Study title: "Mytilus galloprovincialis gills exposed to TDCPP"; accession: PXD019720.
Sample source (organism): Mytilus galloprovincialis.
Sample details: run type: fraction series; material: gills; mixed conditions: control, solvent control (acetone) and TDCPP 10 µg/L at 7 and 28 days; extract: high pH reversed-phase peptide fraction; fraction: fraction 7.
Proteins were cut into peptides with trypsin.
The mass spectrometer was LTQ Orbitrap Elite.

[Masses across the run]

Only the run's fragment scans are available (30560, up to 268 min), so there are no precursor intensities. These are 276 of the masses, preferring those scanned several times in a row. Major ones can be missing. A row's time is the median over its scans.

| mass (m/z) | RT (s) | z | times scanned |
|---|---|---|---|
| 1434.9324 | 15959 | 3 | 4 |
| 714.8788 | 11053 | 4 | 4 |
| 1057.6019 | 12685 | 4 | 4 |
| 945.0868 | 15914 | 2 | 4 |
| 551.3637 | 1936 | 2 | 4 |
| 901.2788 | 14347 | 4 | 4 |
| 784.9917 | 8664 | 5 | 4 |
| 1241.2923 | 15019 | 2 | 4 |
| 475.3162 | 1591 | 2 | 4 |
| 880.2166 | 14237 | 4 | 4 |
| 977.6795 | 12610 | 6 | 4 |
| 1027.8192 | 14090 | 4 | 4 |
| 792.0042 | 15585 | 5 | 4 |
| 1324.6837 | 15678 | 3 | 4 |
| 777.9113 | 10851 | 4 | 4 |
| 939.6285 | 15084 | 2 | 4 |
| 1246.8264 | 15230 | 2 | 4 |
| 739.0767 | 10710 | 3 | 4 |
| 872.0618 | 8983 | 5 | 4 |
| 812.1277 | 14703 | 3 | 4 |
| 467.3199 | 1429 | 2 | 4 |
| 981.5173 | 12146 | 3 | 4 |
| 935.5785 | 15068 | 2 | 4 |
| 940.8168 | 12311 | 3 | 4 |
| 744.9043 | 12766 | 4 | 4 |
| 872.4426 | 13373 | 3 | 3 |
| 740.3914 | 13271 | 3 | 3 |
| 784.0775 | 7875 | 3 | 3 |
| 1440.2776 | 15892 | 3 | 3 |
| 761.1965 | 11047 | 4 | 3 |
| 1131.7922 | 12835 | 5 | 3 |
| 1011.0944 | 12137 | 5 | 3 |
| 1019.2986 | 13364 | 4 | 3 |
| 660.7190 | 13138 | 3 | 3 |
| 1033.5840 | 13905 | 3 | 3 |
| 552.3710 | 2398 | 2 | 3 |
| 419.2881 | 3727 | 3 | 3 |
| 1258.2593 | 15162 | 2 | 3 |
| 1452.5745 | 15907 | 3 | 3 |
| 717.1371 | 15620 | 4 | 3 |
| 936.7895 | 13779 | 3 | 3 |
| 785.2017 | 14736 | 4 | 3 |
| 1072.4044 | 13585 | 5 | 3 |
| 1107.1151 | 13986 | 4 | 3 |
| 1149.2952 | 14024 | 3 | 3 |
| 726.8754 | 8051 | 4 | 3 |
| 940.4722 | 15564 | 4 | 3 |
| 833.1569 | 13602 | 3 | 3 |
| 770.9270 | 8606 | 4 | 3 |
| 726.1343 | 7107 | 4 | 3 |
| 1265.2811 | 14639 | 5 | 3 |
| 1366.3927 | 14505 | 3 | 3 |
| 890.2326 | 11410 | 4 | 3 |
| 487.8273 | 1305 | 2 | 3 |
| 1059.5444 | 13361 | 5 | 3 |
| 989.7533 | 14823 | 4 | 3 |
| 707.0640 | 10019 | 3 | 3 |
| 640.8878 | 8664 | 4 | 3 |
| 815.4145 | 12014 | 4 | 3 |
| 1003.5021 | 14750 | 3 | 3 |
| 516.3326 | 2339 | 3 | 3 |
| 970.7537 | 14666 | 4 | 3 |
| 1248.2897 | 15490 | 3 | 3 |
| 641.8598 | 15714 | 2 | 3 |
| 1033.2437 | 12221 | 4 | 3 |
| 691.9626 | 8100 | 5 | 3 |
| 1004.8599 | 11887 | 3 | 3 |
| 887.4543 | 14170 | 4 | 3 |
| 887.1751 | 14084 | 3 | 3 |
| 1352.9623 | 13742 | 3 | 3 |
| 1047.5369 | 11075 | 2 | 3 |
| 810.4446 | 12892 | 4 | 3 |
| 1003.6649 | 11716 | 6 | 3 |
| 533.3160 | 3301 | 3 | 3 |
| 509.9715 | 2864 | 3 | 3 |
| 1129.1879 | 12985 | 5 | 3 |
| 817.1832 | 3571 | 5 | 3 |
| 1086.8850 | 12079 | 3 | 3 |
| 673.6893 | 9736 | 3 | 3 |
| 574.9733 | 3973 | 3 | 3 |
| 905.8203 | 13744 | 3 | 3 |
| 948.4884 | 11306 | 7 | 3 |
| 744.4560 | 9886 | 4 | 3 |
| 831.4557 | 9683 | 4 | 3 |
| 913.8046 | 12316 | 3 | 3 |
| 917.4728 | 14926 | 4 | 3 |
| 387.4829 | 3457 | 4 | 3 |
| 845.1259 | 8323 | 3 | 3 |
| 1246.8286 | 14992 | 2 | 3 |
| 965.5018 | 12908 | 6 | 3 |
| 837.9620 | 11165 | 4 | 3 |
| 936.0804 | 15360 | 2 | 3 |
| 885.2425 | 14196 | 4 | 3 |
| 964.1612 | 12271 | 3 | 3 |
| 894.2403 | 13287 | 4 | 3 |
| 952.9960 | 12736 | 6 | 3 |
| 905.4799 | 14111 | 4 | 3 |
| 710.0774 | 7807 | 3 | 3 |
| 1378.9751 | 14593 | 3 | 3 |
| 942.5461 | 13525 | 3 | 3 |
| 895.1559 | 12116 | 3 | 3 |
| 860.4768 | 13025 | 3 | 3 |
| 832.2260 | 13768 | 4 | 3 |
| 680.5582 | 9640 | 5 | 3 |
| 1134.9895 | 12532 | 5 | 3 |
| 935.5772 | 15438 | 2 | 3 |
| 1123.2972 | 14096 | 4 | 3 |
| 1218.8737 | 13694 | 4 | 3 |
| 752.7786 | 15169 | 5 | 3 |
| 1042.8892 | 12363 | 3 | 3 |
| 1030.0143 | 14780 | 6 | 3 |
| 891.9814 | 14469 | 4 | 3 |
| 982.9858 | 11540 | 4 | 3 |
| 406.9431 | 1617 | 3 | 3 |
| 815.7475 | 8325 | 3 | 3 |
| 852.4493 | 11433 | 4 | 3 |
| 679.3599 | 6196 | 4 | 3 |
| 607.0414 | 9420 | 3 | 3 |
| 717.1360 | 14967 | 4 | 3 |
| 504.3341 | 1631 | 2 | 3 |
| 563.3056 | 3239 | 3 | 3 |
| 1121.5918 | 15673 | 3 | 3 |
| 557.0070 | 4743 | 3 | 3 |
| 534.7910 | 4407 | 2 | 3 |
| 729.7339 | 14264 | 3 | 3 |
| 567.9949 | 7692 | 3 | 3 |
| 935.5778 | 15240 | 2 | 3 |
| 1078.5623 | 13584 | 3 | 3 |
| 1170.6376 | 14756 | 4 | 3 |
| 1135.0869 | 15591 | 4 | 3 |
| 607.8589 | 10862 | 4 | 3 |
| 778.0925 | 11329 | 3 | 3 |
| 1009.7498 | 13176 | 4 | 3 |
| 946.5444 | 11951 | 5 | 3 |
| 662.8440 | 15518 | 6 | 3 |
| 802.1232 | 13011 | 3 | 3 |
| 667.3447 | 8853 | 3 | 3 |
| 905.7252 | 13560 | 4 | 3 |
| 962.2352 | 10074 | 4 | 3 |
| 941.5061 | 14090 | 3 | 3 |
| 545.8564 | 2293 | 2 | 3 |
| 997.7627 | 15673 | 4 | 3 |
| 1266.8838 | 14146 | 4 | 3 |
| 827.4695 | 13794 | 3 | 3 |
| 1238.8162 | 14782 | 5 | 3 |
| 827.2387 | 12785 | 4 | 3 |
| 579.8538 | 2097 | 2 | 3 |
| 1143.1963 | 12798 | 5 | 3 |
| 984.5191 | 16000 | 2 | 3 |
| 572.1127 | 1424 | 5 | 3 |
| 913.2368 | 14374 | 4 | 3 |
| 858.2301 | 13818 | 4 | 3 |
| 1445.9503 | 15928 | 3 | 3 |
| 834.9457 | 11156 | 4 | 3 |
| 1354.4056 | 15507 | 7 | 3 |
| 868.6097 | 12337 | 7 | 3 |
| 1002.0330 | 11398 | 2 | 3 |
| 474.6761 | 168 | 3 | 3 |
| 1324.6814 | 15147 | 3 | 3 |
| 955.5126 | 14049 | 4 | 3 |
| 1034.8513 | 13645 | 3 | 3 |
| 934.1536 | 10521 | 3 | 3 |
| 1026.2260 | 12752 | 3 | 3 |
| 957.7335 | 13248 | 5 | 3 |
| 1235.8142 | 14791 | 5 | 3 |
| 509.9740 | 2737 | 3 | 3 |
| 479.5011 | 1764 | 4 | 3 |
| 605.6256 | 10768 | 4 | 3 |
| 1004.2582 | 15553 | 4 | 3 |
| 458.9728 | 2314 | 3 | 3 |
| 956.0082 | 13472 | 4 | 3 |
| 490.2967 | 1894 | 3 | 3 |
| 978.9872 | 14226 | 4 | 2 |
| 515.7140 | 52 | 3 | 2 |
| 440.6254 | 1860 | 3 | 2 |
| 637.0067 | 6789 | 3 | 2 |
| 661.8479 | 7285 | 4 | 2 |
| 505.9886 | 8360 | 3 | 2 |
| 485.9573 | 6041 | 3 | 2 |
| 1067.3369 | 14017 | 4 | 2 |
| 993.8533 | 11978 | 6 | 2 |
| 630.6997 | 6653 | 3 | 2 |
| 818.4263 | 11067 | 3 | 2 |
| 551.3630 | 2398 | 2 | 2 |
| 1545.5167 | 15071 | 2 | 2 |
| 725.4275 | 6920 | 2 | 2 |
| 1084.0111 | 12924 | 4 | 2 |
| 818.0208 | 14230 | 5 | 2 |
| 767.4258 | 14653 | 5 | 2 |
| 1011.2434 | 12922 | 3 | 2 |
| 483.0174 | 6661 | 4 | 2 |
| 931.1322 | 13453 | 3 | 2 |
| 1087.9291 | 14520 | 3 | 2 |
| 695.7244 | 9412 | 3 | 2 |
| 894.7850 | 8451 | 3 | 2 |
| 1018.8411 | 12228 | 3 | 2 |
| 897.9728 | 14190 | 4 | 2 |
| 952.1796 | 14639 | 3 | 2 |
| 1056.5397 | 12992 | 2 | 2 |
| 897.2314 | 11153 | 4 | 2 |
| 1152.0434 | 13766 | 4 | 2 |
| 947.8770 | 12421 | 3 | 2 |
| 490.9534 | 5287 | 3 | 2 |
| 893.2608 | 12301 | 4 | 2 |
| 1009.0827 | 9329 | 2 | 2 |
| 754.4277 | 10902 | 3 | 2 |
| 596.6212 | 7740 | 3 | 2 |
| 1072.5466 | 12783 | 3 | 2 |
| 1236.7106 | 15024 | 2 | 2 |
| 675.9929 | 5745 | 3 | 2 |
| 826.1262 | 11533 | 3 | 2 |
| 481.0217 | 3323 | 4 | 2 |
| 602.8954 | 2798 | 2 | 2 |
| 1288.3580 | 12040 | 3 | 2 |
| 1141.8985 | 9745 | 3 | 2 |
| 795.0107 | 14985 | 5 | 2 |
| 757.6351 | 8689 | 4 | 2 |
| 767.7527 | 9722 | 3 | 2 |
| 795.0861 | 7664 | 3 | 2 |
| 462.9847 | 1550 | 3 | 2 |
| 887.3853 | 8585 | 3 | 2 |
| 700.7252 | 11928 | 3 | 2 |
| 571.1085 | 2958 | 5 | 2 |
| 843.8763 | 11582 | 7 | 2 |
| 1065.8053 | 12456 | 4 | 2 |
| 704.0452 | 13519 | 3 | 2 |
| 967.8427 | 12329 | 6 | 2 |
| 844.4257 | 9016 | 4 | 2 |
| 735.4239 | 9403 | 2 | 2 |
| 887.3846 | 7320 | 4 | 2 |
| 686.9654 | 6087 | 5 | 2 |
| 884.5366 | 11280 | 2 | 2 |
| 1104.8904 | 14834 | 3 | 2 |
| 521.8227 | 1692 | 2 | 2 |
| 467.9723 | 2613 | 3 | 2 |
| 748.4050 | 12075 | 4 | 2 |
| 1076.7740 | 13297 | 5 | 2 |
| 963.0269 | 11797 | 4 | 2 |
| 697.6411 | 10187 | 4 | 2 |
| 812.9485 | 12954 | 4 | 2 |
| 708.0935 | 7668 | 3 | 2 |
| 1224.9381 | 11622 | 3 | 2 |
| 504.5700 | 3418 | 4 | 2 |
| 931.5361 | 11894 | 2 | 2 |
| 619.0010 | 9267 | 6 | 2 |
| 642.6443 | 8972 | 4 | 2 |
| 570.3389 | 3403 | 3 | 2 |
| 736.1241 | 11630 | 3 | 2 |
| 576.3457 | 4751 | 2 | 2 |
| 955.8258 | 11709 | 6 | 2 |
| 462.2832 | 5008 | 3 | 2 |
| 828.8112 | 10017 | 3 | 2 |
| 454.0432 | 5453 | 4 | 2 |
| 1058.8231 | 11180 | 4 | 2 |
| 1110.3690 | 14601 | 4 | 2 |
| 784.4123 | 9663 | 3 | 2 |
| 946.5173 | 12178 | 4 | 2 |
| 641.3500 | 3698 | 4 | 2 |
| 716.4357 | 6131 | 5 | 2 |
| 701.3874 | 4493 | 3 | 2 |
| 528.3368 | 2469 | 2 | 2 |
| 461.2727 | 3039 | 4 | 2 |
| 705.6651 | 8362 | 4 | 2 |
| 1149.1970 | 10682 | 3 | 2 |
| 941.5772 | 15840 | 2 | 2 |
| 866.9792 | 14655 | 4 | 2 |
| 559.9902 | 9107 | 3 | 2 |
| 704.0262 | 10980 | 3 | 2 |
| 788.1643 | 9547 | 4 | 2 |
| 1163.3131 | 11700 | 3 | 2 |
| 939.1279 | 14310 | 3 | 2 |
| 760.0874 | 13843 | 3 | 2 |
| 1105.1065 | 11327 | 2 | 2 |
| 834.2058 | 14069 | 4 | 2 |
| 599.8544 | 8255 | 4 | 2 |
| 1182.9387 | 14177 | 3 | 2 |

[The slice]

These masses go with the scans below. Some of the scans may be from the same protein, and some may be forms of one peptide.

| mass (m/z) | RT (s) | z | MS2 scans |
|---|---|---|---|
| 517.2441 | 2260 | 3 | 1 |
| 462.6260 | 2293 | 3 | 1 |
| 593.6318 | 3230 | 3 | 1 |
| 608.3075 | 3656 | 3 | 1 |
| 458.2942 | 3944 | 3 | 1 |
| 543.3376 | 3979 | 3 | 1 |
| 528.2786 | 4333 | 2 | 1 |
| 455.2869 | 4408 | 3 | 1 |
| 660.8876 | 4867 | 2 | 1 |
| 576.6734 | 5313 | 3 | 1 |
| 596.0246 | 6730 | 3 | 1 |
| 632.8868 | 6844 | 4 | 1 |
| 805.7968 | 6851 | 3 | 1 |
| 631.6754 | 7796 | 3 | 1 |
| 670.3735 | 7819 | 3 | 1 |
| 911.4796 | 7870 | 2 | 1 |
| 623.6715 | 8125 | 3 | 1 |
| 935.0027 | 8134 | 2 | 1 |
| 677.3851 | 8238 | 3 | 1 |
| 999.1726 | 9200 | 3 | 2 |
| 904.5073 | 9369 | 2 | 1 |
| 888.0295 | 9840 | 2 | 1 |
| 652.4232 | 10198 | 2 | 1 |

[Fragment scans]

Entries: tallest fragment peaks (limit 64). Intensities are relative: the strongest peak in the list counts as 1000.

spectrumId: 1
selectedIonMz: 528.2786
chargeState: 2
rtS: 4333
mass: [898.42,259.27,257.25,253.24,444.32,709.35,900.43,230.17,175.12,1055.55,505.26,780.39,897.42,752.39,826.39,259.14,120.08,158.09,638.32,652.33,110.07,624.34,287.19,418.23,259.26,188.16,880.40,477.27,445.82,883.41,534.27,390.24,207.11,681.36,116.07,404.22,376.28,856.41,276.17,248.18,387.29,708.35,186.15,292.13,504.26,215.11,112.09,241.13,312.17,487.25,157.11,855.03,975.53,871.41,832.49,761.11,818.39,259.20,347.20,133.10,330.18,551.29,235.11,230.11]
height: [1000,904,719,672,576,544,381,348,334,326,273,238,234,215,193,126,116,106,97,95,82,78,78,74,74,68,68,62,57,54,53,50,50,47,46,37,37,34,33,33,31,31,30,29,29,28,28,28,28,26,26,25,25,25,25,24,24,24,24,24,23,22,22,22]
Possible peptides:
1. (tmt)-GMSFGATR (confidence 0.99)
From: Uncharacterized protein (MGAL_10B046618, A0A8B6EAN8)
Fragment ions: y1 = 175.12, y2 = 276.17, y3 = 347.20, y4 = 404.22, y5 = 551.29, y6 = 638.32, b1 = 287.19, b2 = 418.23, b3 = 505.26, b4 = 652.33, b5 = 709.35, b6 = 780.39, y1-H2O = 157.11, y1-NH3 = 158.09, y2-NH3 = 259.14, y3-NH3 = 330.18, y5-NH3 = 534.27, b3-H2O = 487.25, a1 = 259.20, a2 = 390.24, a3 = 477.27, a4 = 624.34, a5 = 681.36, a6 = 752.39, precursor = 1055.55, int(GAT) = 230.11, int(SFG) = 292.13, R-NH3 immonium = 112.09, F immonium = 120.08, intact tag = 230.17

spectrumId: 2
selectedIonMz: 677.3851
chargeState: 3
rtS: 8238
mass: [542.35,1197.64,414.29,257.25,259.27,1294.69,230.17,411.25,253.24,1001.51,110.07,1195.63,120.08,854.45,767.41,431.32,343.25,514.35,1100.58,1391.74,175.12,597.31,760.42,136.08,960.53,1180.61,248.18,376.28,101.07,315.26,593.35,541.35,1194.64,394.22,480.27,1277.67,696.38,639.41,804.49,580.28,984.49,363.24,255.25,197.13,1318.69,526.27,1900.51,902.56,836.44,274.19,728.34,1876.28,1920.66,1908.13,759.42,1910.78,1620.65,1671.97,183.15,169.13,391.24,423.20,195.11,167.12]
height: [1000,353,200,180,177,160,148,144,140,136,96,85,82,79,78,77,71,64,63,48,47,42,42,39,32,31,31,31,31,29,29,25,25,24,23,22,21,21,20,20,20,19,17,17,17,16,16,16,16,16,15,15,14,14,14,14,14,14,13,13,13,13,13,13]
Possible peptides:
1. (tmt)-LAQPPPPVFSAVADHVR (confidence 0.99)
From: MAGUK p55 subfamily member 6 (MGAL_10B005294, A0A8B6DCW7)
Fragment ions: y1 = 175.12, y2 = 274.19, y3 = 411.25, y4 = 526.27, y5 = 597.31, y6 = 696.38, y7 = 767.41, y8 = 854.45, y9 = 1001.51, y10 = 1100.58, y11 = 1197.64, y12 = 1294.69, y13 = 1391.74, b1 = 343.25, b2 = 414.29, b3 = 542.35, b4 = 639.41, y3-NH3 = 394.22, y5-NH3 = 580.28, y8-H2O = 836.44, y9-NH3 = 984.49, y11-NH3 = 1180.61, y12-NH3 = 1277.67, a1 = 315.26, a3 = 514.35, int(PP-CO) = 167.12, int(PV-CO) = 169.13, int(PP) = 195.11, int(PV) = 197.13, int(PPPV) = 391.24, int(VADH) = 423.20, Q immonium = 101.07, H immonium = 110.07, F immonium = 120.08, intact tag = 230.17

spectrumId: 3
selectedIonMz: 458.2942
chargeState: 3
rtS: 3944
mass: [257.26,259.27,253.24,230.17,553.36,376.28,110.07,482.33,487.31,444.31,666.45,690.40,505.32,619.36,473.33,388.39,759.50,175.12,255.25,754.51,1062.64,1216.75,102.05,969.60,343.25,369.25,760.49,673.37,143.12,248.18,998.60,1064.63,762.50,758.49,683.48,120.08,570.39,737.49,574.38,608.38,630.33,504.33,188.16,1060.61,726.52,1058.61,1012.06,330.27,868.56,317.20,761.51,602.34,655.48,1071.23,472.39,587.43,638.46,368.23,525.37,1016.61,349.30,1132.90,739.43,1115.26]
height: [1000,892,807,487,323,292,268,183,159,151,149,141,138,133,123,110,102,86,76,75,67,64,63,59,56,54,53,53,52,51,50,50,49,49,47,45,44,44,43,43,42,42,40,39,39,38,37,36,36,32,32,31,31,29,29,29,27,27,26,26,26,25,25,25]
Possible peptides:
1. (tmt)-RLALANEK(tmt) (confidence 0.99)
From: U-box domain-containing protein (MGAL_10B000890, A0A8B6HT28)
Fragment ions: y1 = 376.28, y2 = 505.32, y3 = 619.36, y4 = 690.40, b3 = 570.39, b4 = 683.48, b5 = 754.51, b6 = 868.56, y2-H2O = 487.31, y3-NH3 = 602.34, y4-NH3 = 673.37, y7-H2O = 969.60, b2-NH3 = 482.33, b3-NH3 = 553.36, b4-NH3 = 666.45, b5-NH3 = 737.49, b5-NH3(2+) = 369.25, a4 = 655.48, a5 = 726.52, E immonium = 102.05, intact tag = 230.17

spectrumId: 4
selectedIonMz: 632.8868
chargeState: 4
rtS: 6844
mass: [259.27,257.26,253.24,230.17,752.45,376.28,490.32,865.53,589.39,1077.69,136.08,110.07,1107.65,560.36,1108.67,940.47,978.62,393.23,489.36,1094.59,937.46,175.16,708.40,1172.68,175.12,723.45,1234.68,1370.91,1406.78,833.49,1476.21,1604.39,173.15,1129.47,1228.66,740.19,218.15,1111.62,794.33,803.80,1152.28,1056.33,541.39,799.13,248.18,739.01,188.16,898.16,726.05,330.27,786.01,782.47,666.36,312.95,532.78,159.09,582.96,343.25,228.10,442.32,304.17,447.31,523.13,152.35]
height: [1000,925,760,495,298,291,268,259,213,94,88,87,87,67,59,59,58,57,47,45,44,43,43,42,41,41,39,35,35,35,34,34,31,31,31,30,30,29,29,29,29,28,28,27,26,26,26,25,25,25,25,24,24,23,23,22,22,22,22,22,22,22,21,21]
Possible peptides:
1. (tmt)-YK(tmt)DNDK(tmt)VILYVNK(tmt) (confidence 0.99)
From: Transmembrane 9 superfamily member (MGAL_10B090382, A0A8B6EG60)
Fragment ions: y1 = 376.28, y2 = 490.32, y3 = 589.39, y4 = 752.45, y6 = 978.62, y7 = 1077.69, b1 = 393.23, b5 = 1094.59, Y immonium = 136.08, intact tag = 230.17

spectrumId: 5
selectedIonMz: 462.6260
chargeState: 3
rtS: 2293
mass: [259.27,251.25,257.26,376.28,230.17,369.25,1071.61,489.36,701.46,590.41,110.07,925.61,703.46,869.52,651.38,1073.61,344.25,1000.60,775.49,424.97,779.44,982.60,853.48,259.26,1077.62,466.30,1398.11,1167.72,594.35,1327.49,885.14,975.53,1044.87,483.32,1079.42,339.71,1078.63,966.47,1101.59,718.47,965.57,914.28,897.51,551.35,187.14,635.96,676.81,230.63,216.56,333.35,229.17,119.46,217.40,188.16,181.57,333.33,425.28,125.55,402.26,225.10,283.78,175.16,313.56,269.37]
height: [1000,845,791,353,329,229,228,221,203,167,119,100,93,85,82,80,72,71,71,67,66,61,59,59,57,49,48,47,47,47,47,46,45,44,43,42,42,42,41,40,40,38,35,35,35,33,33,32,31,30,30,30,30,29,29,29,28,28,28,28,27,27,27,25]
Possible peptides:
1. (tmt)-RPQGQTLK(tmt) (confidence 0.99)
From: Collagen, type IV, alpha (MGAL_10B012425, A0A8B6CMT7)
Fragment ions: y1 = 376.28, y2 = 489.36, y3 = 590.41, y4 = 718.47, y5 = 775.49, y7 = 1000.60, b2 = 483.32, b6 = 897.51, y7-H2O = 982.60, b2-NH3 = 466.30, b3-NH3 = 594.35, b4-NH3 = 651.38, b5-NH3 = 779.44, a6 = 869.52, intact tag = 230.17

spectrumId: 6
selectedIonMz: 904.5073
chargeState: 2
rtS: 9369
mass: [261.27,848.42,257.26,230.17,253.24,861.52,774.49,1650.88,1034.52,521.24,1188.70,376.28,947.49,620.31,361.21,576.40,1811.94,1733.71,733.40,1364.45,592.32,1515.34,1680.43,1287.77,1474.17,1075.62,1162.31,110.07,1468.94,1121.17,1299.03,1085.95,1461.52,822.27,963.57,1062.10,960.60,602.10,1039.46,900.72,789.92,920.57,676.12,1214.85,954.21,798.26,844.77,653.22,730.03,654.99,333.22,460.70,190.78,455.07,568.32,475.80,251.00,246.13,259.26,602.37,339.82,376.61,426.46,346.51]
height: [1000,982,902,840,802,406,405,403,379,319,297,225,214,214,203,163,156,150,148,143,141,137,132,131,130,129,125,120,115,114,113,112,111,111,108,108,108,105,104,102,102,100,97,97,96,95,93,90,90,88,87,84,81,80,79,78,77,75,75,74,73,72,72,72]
Possible peptides:
1. (tmt)-MC(cam)VLDVSPTSLK(tmt) (confidence 0.99)
From: MAGUK p55 subfamily member 6 (MGAL_10B005294, A0A8B6DCW7)
Fragment ions: y1 = 376.28, y3 = 576.40, y5 = 774.49, y6 = 861.52, y7 = 960.60, y8 = 1075.62, y9 = 1188.70, y10 = 1287.77, b1 = 361.21, b2 = 521.24, b3 = 620.31, b4 = 733.40, b5 = 848.42, b6 = 947.49, b7 = 1034.52, a1 = 333.22, a3 = 592.32, intact tag = 230.17

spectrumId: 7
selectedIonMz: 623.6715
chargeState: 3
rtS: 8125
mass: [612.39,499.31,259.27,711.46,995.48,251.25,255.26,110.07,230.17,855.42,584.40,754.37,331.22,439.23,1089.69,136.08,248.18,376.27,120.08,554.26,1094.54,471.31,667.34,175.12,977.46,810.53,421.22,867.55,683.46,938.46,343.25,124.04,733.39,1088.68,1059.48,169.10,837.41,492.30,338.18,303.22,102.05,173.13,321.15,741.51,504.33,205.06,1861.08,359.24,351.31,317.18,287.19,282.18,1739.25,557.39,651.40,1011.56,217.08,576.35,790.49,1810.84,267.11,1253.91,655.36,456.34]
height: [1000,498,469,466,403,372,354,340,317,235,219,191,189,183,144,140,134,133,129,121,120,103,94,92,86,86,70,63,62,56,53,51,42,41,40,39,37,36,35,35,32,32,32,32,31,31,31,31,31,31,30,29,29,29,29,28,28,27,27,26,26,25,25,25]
Possible peptides:
1. (tmt)-TPALVVGM(ox)TSLDTYR (confidence 0.99)
From: H-type lectin domain-containing protein (MGAL_10B084032, A0A8B6FPI5)
Fragment ions: y1 = 175.12, y2 = 338.18, y3 = 439.23, y4 = 554.26, y5 = 667.34, y6 = 754.37, y7 = 855.42, y9 = 1059.48, b1 = 331.22, b3 = 499.31, b4 = 612.39, b5 = 711.46, b6 = 810.53, b7 = 867.55, y2-NH3 = 321.15, y3-H2O = 421.22, y7-H2O = 837.41, y8-CH4SO = 938.46, y9-CH4SO = 995.48, y10-CH4SO = 1094.54, a1 = 303.22, a3 = 471.31, a4 = 584.40, a5 = 683.46, int(PA) = 169.10, int(GM(ox)) = 205.06, int(DT) = 217.08, int(PAL) = 282.18, Y immonium = 136.08, intact tag = 230.17

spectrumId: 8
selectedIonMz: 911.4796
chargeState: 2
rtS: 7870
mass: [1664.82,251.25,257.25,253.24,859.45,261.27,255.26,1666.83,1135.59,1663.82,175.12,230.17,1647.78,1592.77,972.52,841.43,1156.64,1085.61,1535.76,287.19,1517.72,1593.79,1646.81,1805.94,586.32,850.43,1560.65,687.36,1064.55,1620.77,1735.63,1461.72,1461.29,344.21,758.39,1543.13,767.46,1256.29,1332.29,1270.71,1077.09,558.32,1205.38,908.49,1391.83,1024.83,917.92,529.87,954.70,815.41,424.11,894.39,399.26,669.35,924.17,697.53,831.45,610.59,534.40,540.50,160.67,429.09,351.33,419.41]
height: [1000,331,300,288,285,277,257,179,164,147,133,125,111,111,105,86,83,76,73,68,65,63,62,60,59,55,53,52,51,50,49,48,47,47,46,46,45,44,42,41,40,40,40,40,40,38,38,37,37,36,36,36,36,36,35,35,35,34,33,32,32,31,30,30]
Possible peptides:
1. (tmt)-GGNQTATIIALC(cam)SMR (confidence 0.99)
From: U-box domain-containing protein (MGAL_10B000890, A0A8B6HT28)
Fragment ions: y1 = 175.12, y7 = 850.43, y9 = 1064.55, y10 = 1135.59, y14 = 1535.76, b1 = 287.19, b2 = 344.21, b4 = 586.32, b5 = 687.36, b6 = 758.39, b7 = 859.45, b8 = 972.52, b9 = 1085.61, b10 = 1156.64, y13-NH3 = 1461.72, b5-H2O = 669.35, b7-H2O = 841.43, a4 = 558.32, a7 = 831.45, int(ATII) = 399.26, intact tag = 230.17

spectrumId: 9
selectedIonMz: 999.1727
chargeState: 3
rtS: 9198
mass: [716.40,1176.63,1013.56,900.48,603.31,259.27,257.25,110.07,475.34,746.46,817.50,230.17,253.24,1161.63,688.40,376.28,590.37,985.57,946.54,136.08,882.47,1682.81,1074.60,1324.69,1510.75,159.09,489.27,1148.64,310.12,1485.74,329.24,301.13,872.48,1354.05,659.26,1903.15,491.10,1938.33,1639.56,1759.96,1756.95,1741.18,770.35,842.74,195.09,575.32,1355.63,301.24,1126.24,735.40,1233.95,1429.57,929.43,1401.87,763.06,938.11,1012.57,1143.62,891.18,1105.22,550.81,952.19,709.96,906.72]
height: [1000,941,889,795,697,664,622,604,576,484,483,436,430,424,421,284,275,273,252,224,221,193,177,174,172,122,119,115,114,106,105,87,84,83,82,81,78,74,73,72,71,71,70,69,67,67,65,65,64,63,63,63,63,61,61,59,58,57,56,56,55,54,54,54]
Possible peptides:
1. (tmt)-VC(cam)NIPSIYHGDWYSQEAGVDVK(tmt) (confidence 0.99)
From: Uncharacterized protein (MGAL_10B013248, A0A8B6HHL6)
Fragment ions: y1 = 376.28, y2 = 475.34, y3 = 590.37, y5 = 746.46, y6 = 817.50, y7 = 946.54, y8 = 1074.60, y9 = 1161.63, y10 = 1324.69, y13 = 1682.81, b1 = 329.24, b2 = 489.27, b3 = 603.31, b4 = 716.40, b6 = 900.48, b7 = 1013.56, b8 = 1176.63, b11 = 1485.74, y9-H2O = 1143.62, b6-H2O = 882.47, a1 = 301.24, a3 = 575.32, a4 = 688.40, a6 = 872.48, a7 = 985.57, a8 = 1148.64, int(HG) = 195.09, int(YH) = 301.13, int(HGD) = 310.12, H immonium = 110.07, Y immonium = 136.08, W immonium = 159.09, intact tag = 230.17

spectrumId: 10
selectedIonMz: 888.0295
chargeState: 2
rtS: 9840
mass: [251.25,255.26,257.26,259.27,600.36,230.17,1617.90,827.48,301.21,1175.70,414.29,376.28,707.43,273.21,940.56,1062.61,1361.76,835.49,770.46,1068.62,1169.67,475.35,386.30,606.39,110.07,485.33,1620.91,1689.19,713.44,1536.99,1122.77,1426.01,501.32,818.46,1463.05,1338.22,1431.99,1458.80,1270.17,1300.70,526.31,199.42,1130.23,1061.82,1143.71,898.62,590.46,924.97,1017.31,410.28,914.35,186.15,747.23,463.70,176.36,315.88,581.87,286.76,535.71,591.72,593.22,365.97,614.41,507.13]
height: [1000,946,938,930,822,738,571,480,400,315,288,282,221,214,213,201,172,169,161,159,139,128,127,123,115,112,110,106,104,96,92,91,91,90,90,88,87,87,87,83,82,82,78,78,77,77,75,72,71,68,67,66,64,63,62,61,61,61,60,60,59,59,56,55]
Possible peptides:
1. (tmt)-AIADLGGLQTMVK(tmt) (confidence 0.99)
From: U-box domain-containing protein (MGAL_10B000890, A0A8B6HT28)
Fragment ions: y1 = 376.28, y2 = 475.35, y3 = 606.39, y4 = 707.43, y5 = 835.49, y8 = 1062.61, y9 = 1175.70, y11 = 1361.76, b1 = 301.21, b2 = 414.29, b3 = 485.33, b4 = 600.36, b5 = 713.44, b6 = 770.46, b7 = 827.48, b8 = 940.56, b9 = 1068.62, b10 = 1169.67, b11 = 1300.70, y5-NH3 = 818.46, a1 = 273.21, a2 = 386.30, intact tag = 230.17

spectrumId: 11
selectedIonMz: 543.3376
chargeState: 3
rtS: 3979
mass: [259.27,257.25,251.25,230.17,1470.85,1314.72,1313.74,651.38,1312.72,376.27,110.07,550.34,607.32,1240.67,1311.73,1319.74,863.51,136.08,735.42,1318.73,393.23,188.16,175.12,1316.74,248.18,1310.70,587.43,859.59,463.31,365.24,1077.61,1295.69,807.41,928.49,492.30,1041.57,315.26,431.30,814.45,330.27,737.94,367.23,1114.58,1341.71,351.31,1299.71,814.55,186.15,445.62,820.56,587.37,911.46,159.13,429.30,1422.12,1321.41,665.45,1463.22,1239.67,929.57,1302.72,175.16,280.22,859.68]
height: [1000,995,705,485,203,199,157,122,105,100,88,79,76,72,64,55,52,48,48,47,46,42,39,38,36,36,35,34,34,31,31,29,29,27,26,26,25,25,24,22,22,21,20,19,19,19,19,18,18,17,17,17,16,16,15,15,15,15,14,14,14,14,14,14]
Possible peptides:
1. (tmt)-K(tmt)INYTSSK(tmt) (confidence 0.90)
From: MAGUK p55 subfamily member 6 (MGAL_10B005294, A0A8B6DCW7)
Fragment ions: y1 = 376.27, y2 = 463.31, y3 = 550.34, y4 = 651.38, y5 = 814.45, y6 = 928.49, y7 = 1041.57, b1 = 587.43, b3 = 814.55, y6-NH3 = 911.46, Y immonium = 136.08, intact tag = 230.17

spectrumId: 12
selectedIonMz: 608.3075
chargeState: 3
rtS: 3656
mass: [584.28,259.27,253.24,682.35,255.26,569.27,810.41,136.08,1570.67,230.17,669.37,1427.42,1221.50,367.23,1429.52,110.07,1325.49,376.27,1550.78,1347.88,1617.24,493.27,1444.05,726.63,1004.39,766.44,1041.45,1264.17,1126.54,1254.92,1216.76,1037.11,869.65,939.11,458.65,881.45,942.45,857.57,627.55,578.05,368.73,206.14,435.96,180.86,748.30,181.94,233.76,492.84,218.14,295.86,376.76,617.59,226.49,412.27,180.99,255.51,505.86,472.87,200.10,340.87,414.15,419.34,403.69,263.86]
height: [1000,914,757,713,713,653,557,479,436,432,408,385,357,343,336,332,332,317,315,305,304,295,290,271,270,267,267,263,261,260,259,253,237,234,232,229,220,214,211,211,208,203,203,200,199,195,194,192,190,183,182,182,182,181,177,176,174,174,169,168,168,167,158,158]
Possible peptides:
1. (tmt)-HGC(cam)ISGTAQLGYSSR (confidence 0.99)
From: H-type lectin domain-containing protein (MGAL_10B084032, A0A8B6FPI5)
Fragment ions: y5 = 569.27, y6 = 682.35, y7 = 810.41, y8 = 881.45, y11 = 1126.54, b1 = 367.23, b3 = 584.28, b7 = 942.45, H immonium = 110.07, Y immonium = 136.08, intact tag = 230.17

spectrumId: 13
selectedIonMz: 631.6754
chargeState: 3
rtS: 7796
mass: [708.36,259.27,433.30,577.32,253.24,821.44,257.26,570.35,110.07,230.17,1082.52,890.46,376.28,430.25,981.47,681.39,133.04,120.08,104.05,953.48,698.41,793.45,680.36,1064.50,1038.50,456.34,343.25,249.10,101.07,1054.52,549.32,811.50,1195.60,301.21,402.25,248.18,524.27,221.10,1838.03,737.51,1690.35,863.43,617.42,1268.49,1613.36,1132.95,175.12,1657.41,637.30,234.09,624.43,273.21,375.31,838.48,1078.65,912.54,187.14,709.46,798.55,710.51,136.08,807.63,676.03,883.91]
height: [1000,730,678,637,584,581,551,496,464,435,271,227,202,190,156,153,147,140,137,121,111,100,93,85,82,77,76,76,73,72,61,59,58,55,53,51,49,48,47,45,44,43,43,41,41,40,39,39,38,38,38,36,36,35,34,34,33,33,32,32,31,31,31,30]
Possible peptides:
1. (tmt)-AEFMLC(cam)TLQHGK(tmt) (confidence 0.99)
From: peptidylprolyl isomerase (MGAL_10B081786, A0A8B6C2S6)
Fragment ions: y1 = 376.28, y2 = 433.30, y3 = 570.35, y4 = 698.41, y5 = 811.50, y6 = 912.54, b1 = 301.21, b2 = 430.25, b3 = 577.32, b4 = 708.36, b5 = 821.44, b6 = 981.47, b7 = 1082.52, b8 = 1195.60, y4-NH3 = 681.39, b7-H2O = 1064.50, a1 = 273.21, a2 = 402.25, a3 = 549.32, a4 = 680.36, a5 = 793.45, a6 = 953.48, a7 = 1054.52, Q immonium = 101.07, M immonium = 104.05, H immonium = 110.07, F immonium = 120.08, C(cam) immonium = 133.04, intact tag = 230.17

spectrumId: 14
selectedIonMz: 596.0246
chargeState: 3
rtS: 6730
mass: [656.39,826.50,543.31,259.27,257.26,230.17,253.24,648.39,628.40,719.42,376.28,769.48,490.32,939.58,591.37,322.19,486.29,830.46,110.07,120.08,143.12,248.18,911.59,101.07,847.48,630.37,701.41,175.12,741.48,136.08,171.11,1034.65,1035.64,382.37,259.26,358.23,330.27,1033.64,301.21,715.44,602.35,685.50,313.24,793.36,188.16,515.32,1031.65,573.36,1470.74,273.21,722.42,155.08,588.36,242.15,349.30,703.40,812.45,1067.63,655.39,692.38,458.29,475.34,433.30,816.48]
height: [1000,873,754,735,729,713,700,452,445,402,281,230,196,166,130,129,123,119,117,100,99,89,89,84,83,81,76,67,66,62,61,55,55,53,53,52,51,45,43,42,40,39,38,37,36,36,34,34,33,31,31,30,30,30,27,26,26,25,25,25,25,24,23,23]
Possible peptides:
1. (tmt)-AGQGIIGLQAGTNK(tmt) (confidence 0.99)
From: Uncharacterized protein (MGAL_10B046618, A0A8B6EAN8)
Fragment ions: y1 = 376.28, y2 = 490.32, y3 = 591.37, y4 = 648.39, y5 = 719.42, y6 = 847.48, b1 = 301.21, b2 = 358.23, b3 = 486.29, b4 = 543.31, b5 = 656.39, b6 = 769.48, b7 = 826.50, b8 = 939.58, b9 = 1067.63, y3-H2O = 573.36, y4-H2O = 630.37, y5-H2O = 701.41, y6-NH3 = 830.46, a1 = 273.21, a3 = 458.29, a4 = 515.32, a5 = 628.40, a6 = 741.48, a8 = 911.59, int(GI-CO) = 143.12, int(GI) = 171.11, int(LQ) = 242.15, Q immonium = 101.07, intact tag = 230.17

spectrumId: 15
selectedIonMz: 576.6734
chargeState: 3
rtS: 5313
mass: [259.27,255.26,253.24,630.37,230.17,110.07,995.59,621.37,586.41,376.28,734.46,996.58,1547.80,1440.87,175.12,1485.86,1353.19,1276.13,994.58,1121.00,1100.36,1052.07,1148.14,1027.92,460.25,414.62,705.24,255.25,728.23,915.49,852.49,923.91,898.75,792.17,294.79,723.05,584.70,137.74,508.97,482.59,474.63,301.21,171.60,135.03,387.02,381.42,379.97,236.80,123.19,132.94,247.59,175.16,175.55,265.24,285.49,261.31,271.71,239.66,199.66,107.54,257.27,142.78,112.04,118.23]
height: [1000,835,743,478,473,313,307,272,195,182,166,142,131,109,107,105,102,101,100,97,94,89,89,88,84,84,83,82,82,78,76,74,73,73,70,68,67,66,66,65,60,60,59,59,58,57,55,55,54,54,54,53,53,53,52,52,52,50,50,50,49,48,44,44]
Possible peptides:
1. (tmt)-AVTEHNLLSASK(tmt) (confidence 0.70)
From: COP9 signalosome complex subunit 4 (MGAL_10B001516, A0A8B6CLS4), if the peptide is right
Fragment ions: y1 = 376.28, y4 = 621.37, y5 = 734.46, b1 = 301.21, b4 = 630.37, H immonium = 110.07, intact tag = 230.17

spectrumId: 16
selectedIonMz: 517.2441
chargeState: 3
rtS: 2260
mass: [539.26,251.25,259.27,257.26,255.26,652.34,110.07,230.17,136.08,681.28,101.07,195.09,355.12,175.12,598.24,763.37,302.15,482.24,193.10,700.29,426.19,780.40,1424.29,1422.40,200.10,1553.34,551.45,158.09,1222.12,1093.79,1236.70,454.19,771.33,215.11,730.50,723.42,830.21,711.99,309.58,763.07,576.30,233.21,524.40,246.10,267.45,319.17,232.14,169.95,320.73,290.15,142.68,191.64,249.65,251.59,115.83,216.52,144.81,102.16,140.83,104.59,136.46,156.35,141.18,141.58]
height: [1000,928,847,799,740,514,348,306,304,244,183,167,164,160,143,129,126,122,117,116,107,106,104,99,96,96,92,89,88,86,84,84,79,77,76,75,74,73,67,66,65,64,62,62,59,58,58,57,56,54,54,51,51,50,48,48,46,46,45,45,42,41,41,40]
Possible peptides:
1. HGC(cam)VSGTAQLGYSGR (confidence 0.99)
From: a variant or close relative of H-type lectin domain-containing protein (MGAL_10B084032, A0A8B6FPI5)
Fragment ions: y1 = 175.12, y2 = 232.14, y3 = 319.17, y4 = 482.24, y5 = 539.26, y6 = 652.34, y7 = 780.40, b2 = 195.09, b3 = 355.12, b4 = 454.19, b6 = 598.24, y1-NH3 = 158.09, y2-NH3 = 215.11, y3-NH3 = 302.15, y7-NH3 = 763.37, b7-H2O = 681.28, a4 = 426.19, Q immonium = 101.07, H immonium = 110.07, Y immonium = 136.08

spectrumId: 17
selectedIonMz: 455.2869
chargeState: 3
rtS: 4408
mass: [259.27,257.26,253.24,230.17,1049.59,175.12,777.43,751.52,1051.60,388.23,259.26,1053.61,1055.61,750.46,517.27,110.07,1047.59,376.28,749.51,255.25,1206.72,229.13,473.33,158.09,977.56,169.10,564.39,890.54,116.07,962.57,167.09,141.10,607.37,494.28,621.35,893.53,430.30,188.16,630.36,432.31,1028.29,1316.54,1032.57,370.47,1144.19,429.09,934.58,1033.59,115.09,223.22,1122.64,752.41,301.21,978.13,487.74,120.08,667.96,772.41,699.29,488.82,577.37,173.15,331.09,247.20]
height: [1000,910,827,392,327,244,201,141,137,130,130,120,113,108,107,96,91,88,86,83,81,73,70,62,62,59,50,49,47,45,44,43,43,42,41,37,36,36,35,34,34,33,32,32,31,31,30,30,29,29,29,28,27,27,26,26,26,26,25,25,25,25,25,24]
Possible peptides:
1. (tmt)-K(tmt)FIEAAAR (confidence 0.90)
From: COP9 signalosome complex subunit 4 (MGAL_10B001516, A0A8B6CLS4)
Fragment ions: y1 = 175.12, y4 = 388.23, y5 = 517.27, y6 = 630.36, y7 = 777.43, b4(2+) = 488.82, y1-NH3 = 158.09, y2-NH3 = 229.13, F immonium = 120.08, intact tag = 230.17

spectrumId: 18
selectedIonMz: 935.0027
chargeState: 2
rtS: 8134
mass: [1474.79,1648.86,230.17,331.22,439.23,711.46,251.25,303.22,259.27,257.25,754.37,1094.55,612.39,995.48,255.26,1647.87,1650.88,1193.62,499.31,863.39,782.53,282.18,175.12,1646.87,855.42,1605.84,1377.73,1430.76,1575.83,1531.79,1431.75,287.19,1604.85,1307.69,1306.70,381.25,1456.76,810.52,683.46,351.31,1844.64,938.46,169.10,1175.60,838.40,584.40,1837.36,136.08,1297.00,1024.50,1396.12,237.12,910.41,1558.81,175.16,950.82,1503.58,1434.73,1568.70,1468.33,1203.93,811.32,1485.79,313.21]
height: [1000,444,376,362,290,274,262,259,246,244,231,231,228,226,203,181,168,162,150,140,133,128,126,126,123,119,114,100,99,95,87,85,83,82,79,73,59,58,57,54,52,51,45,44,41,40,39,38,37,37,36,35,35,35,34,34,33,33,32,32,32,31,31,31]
The same neutral mass as scan 7, in a different charge state and at about the same time. Recurring here: scan 7's b3, b4, b5, b6, y1, y3, y6 and y7.
Possible peptides:
1. (tmt)-TPALVVGM(ox)TSLDTYR (confidence 0.99)
From: H-type lectin domain-containing protein (MGAL_10B084032, A0A8B6FPI5)
Fragment ions: y1 = 175.12, y3 = 439.23, y6 = 754.37, y7 = 855.42, b1 = 331.22, b3 = 499.31, b4 = 612.39, b5 = 711.46, b6 = 810.52, y7-NH3 = 838.40, y8-CH4SO = 938.46, y9-CH4SO = 995.48, y10-CH4SO = 1094.55, y11-CH4SO = 1193.62, y12-CH4SO = 1306.70, y13-CH4SO = 1377.73, y14-CH4SO = 1474.79, a1 = 303.22, a4 = 584.40, a5 = 683.46, a6 = 782.53, int(PAL) = 282.18, int(PALV) = 381.25, Y immonium = 136.08, intact tag = 230.17, y12-CH4SO 13C = 1307.69

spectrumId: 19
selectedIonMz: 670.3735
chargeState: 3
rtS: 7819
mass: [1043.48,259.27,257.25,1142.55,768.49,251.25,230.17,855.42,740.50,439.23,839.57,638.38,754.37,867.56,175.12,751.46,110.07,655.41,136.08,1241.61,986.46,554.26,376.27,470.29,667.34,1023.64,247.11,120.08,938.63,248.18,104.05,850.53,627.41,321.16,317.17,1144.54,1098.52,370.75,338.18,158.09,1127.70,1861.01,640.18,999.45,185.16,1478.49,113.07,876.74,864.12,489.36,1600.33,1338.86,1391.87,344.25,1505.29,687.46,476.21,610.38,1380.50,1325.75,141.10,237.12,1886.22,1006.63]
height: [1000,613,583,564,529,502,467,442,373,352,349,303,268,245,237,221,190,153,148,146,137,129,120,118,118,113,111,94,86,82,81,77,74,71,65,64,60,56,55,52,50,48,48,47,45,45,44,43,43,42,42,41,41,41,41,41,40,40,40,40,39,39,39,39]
Against scan 7, this peptide measures about 140.11 Da heavier. The peaks in common include scan 7's y1, y2, y3, y4, y5, y6 and y7.
Possible peptides:
1. (tmt)-RTPALVVGMTSLDTYR (confidence 0.99)
From: H-type lectin domain-containing protein (MGAL_10B084032, A0A8B6FPI5)
Fragment ions: y1 = 175.12, y2 = 338.18, y3 = 439.23, y4 = 554.26, y5 = 667.34, y6 = 754.37, y7 = 855.42, y8 = 986.46, y9 = 1043.48, y10 = 1142.55, y11 = 1241.61, b4 = 655.41, b5 = 768.49, b6 = 867.56, b8 = 1023.64, y1-NH3 = 158.09, y2-NH3 = 321.16, b2-NH3 = 470.29, b4-NH3 = 638.38, b5-NH3 = 751.46, b6-NH3 = 850.53, b8-NH3 = 1006.63, b11-NH3 = 1325.75, a4 = 627.41, a5 = 740.50, a6 = 839.57, M immonium = 104.05, Y immonium = 136.08, intact tag = 230.17

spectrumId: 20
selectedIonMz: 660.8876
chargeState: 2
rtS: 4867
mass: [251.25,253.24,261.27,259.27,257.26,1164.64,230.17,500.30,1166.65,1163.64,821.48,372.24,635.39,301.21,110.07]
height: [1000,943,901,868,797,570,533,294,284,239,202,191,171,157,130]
Possible peptides:
1. (tmt)-AAQWTSAK(tmt) (confidence 0.90)
From: U-box domain-containing protein (MGAL_10B000890, A0A8B6HT28)
Fragment ions: y4 = 635.39, y5 = 821.48, b1 = 301.21, b2 = 372.24, b3 = 500.30, intact tag = 230.17

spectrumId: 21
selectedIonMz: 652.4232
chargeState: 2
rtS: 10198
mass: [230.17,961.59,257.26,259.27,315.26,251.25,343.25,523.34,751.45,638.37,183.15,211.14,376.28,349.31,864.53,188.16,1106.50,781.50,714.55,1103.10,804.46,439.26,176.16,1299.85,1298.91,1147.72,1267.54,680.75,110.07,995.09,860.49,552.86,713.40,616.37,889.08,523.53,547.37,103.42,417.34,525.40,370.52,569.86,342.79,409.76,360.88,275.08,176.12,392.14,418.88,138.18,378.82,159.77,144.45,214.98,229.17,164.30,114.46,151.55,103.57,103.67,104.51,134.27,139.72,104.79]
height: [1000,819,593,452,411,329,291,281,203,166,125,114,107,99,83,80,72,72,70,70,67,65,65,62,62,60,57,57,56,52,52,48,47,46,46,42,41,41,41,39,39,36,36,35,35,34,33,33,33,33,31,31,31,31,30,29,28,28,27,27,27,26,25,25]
Possible peptides:
1. (tmt)-IPIIDFK(tmt) (confidence 0.99)
From: Fe2OG dioxygenase domain-containing protein (MGAL_10B028202, A0A8B6ED86)
Fragment ions: y1 = 376.28, y2 = 523.34, y3 = 638.37, y4 = 751.45, y5 = 864.53, y6 = 961.59, b1 = 343.25, b5 = 781.50, a1 = 315.26, a3 = 525.40, int(PIID) = 439.26, intact tag = 230.17

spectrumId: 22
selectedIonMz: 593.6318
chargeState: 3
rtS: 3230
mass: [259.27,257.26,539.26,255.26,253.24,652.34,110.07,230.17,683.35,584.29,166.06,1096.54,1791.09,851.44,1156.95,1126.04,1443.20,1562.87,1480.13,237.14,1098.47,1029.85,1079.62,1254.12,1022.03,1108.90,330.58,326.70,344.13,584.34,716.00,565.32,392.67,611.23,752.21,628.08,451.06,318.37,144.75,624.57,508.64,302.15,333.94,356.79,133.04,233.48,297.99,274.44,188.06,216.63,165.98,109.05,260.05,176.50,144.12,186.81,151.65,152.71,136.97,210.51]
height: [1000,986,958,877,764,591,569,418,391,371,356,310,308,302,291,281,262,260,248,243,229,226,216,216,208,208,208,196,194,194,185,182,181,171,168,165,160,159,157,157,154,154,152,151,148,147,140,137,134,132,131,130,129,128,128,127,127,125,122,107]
Against scan 16, the neutral mass is about 229.16 Da heavier. Recurring here: scan 16's y5 and y6. Moved by the same mass: that scan's b3 to 584.29, b4 to 683.35.
Possible peptides:
1. (tmt)-HGC(cam)VSGTAQLGYSGR (confidence 0.90)
From: a variant or close relative of H-type lectin domain-containing protein (MGAL_10B084032, A0A8B6FPI5)
Fragment ions: y5 = 539.26, y6 = 652.34, y8 = 851.44, y11 = 1096.54, b3 = 584.29, b4 = 683.35, y3-NH3 = 302.15, H immonium = 110.07, C(cam) immonium = 133.04, intact tag = 230.17

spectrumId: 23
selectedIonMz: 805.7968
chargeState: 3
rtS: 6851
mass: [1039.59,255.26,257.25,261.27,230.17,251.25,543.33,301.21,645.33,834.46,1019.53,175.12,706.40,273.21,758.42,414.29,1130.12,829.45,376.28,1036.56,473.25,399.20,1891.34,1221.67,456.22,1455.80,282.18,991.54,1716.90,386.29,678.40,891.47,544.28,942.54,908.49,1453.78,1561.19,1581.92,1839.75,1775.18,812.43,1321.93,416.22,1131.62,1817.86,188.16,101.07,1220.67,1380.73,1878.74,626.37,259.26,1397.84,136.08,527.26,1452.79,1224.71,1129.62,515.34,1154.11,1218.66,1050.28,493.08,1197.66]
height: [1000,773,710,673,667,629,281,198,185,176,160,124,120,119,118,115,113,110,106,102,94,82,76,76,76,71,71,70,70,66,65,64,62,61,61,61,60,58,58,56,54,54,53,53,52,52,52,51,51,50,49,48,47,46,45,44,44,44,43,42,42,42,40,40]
Possible peptides:
1. (tmt)-AIEYQGQK(tmt)PLAITAGPGSR (confidence 0.99)
From: Uncharacterized protein (MGAL_10B021717, A0A8B6FP69)
Fragment ions: y1 = 175.12, y4 = 416.22, y5 = 473.25, y6 = 544.28, y7 = 645.33, y8 = 758.42, y9 = 829.45, y10 = 942.54, y11 = 1039.59, y14 = 1581.92, b1 = 301.21, b2 = 414.29, b3 = 543.33, b4 = 706.40, b5 = 834.46, b6 = 891.47, b7 = 1019.53, y4-NH3 = 399.20, y5-NH3 = 456.22, y6-NH3 = 527.26, y9-NH3 = 812.43, a1 = 273.21, a2 = 386.29, a3 = 515.34, a4 = 678.40, a7 = 991.54, int(PLA) = 282.18, Q immonium = 101.07, Y immonium = 136.08, intact tag = 230.17

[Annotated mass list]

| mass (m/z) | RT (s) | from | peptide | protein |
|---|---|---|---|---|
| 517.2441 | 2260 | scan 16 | HGC(cam)VSGTAQLGYSGR | a variant or close relative of H-type lectin domain-containing protein (A0A8B6FPI5) |
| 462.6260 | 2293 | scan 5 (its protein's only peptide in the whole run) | (tmt)-RPQGQTLK(tmt) | Collagen, type IV, alpha (A0A8B6CMT7) (rests on one peptide) |
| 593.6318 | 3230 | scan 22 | (tmt)-HGC(cam)VSGTAQLGYSGR | a variant or close relative of H-type lectin domain-containing protein (A0A8B6FPI5) |
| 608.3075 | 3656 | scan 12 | (tmt)-HGC(cam)ISGTAQLGYSSR | H-type lectin domain-containing protein (A0A8B6FPI5) |
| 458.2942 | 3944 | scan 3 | (tmt)-RLALANEK(tmt) | U-box domain-containing protein (A0A8B6HT28) |
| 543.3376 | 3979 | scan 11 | (tmt)-K(tmt)INYTSSK(tmt) | MAGUK p55 subfamily member 6 (A0A8B6DCW7) |
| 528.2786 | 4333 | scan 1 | (tmt)-GMSFGATR | Uncharacterized protein (A0A8B6EAN8) |
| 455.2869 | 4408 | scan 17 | (tmt)-K(tmt)FIEAAAR | COP9 signalosome complex subunit 4 (A0A8B6CLS4) |
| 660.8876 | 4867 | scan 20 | (tmt)-AAQWTSAK(tmt) | U-box domain-containing protein (A0A8B6HT28) |
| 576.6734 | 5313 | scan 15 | (tmt)-AVTEHNLLSASK(tmt) (uncertain) | COP9 signalosome complex subunit 4 (A0A8B6CLS4), if the peptide is right |
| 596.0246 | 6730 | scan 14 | (tmt)-AGQGIIGLQAGTNK(tmt) | Uncharacterized protein (A0A8B6EAN8) |
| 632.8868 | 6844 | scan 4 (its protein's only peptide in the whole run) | (tmt)-YK(tmt)DNDK(tmt)VILYVNK(tmt) | Transmembrane 9 superfamily member (A0A8B6EG60) (rests on one peptide) |
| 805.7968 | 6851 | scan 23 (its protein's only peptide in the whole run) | (tmt)-AIEYQGQK(tmt)PLAITAGPGSR | Uncharacterized protein (A0A8B6FP69) (rests on one peptide) |
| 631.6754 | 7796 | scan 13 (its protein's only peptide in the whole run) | (tmt)-AEFMLC(cam)TLQHGK(tmt) | peptidylprolyl isomerase (A0A8B6C2S6) (rests on one peptide) |
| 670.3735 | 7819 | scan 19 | (tmt)-RTPALVVGMTSLDTYR | H-type lectin domain-containing protein (A0A8B6FPI5) |
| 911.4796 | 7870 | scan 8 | (tmt)-GGNQTATIIALC(cam)SMR | U-box domain-containing protein (A0A8B6HT28) |
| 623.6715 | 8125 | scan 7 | (tmt)-TPALVVGM(ox)TSLDTYR | H-type lectin domain-containing protein (A0A8B6FPI5) |
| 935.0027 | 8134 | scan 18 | (tmt)-TPALVVGM(ox)TSLDTYR | H-type lectin domain-containing protein (A0A8B6FPI5) |
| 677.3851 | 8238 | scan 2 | (tmt)-LAQPPPPVFSAVADHVR | MAGUK p55 subfamily member 6 (A0A8B6DCW7) |
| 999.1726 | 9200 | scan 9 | (tmt)-VC(cam)NIPSIYHGDWYSQEAGVDVK(tmt) | Uncharacterized protein (A0A8B6HHL6) |
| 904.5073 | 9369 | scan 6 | (tmt)-MC(cam)VLDVSPTSLK(tmt) | MAGUK p55 subfamily member 6 (A0A8B6DCW7) |
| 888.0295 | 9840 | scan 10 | (tmt)-AIADLGGLQTMVK(tmt) | U-box domain-containing protein (A0A8B6HT28) |
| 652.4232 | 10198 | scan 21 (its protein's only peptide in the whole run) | (tmt)-IPIIDFK(tmt) | Fe2OG dioxygenase domain-containing protein (A0A8B6ED86) (rests on one peptide) |

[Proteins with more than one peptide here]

- Scans 1 and 14: 2 peptides of Uncharacterized protein (MGAL_10B046618, A0A8B6EAN8). These scans cover residues 34-47 and 209-216 of its 357 residues.
- Scans 2, 6 and 11: 3 peptides of MAGUK p55 subfamily member 6 (MGAL_10B005294, A0A8B6DCW7). These scans cover residues 129-145, 327-334 and 450-461 of its 569 residues.
- Scans 3, 8, 10 and 20: 4 peptides of U-box domain-containing protein (MGAL_10B000890, A0A8B6HT28). These scans cover residues 8-15, 487-501, 554-566 and 1054-1061 of its 1065 residues.
- Scans 7, 12, 16, 18, 19 and 22: 4 peptides of H-type lectin domain-containing protein (MGAL_10B084032, A0A8B6FPI5) or of its close relatives.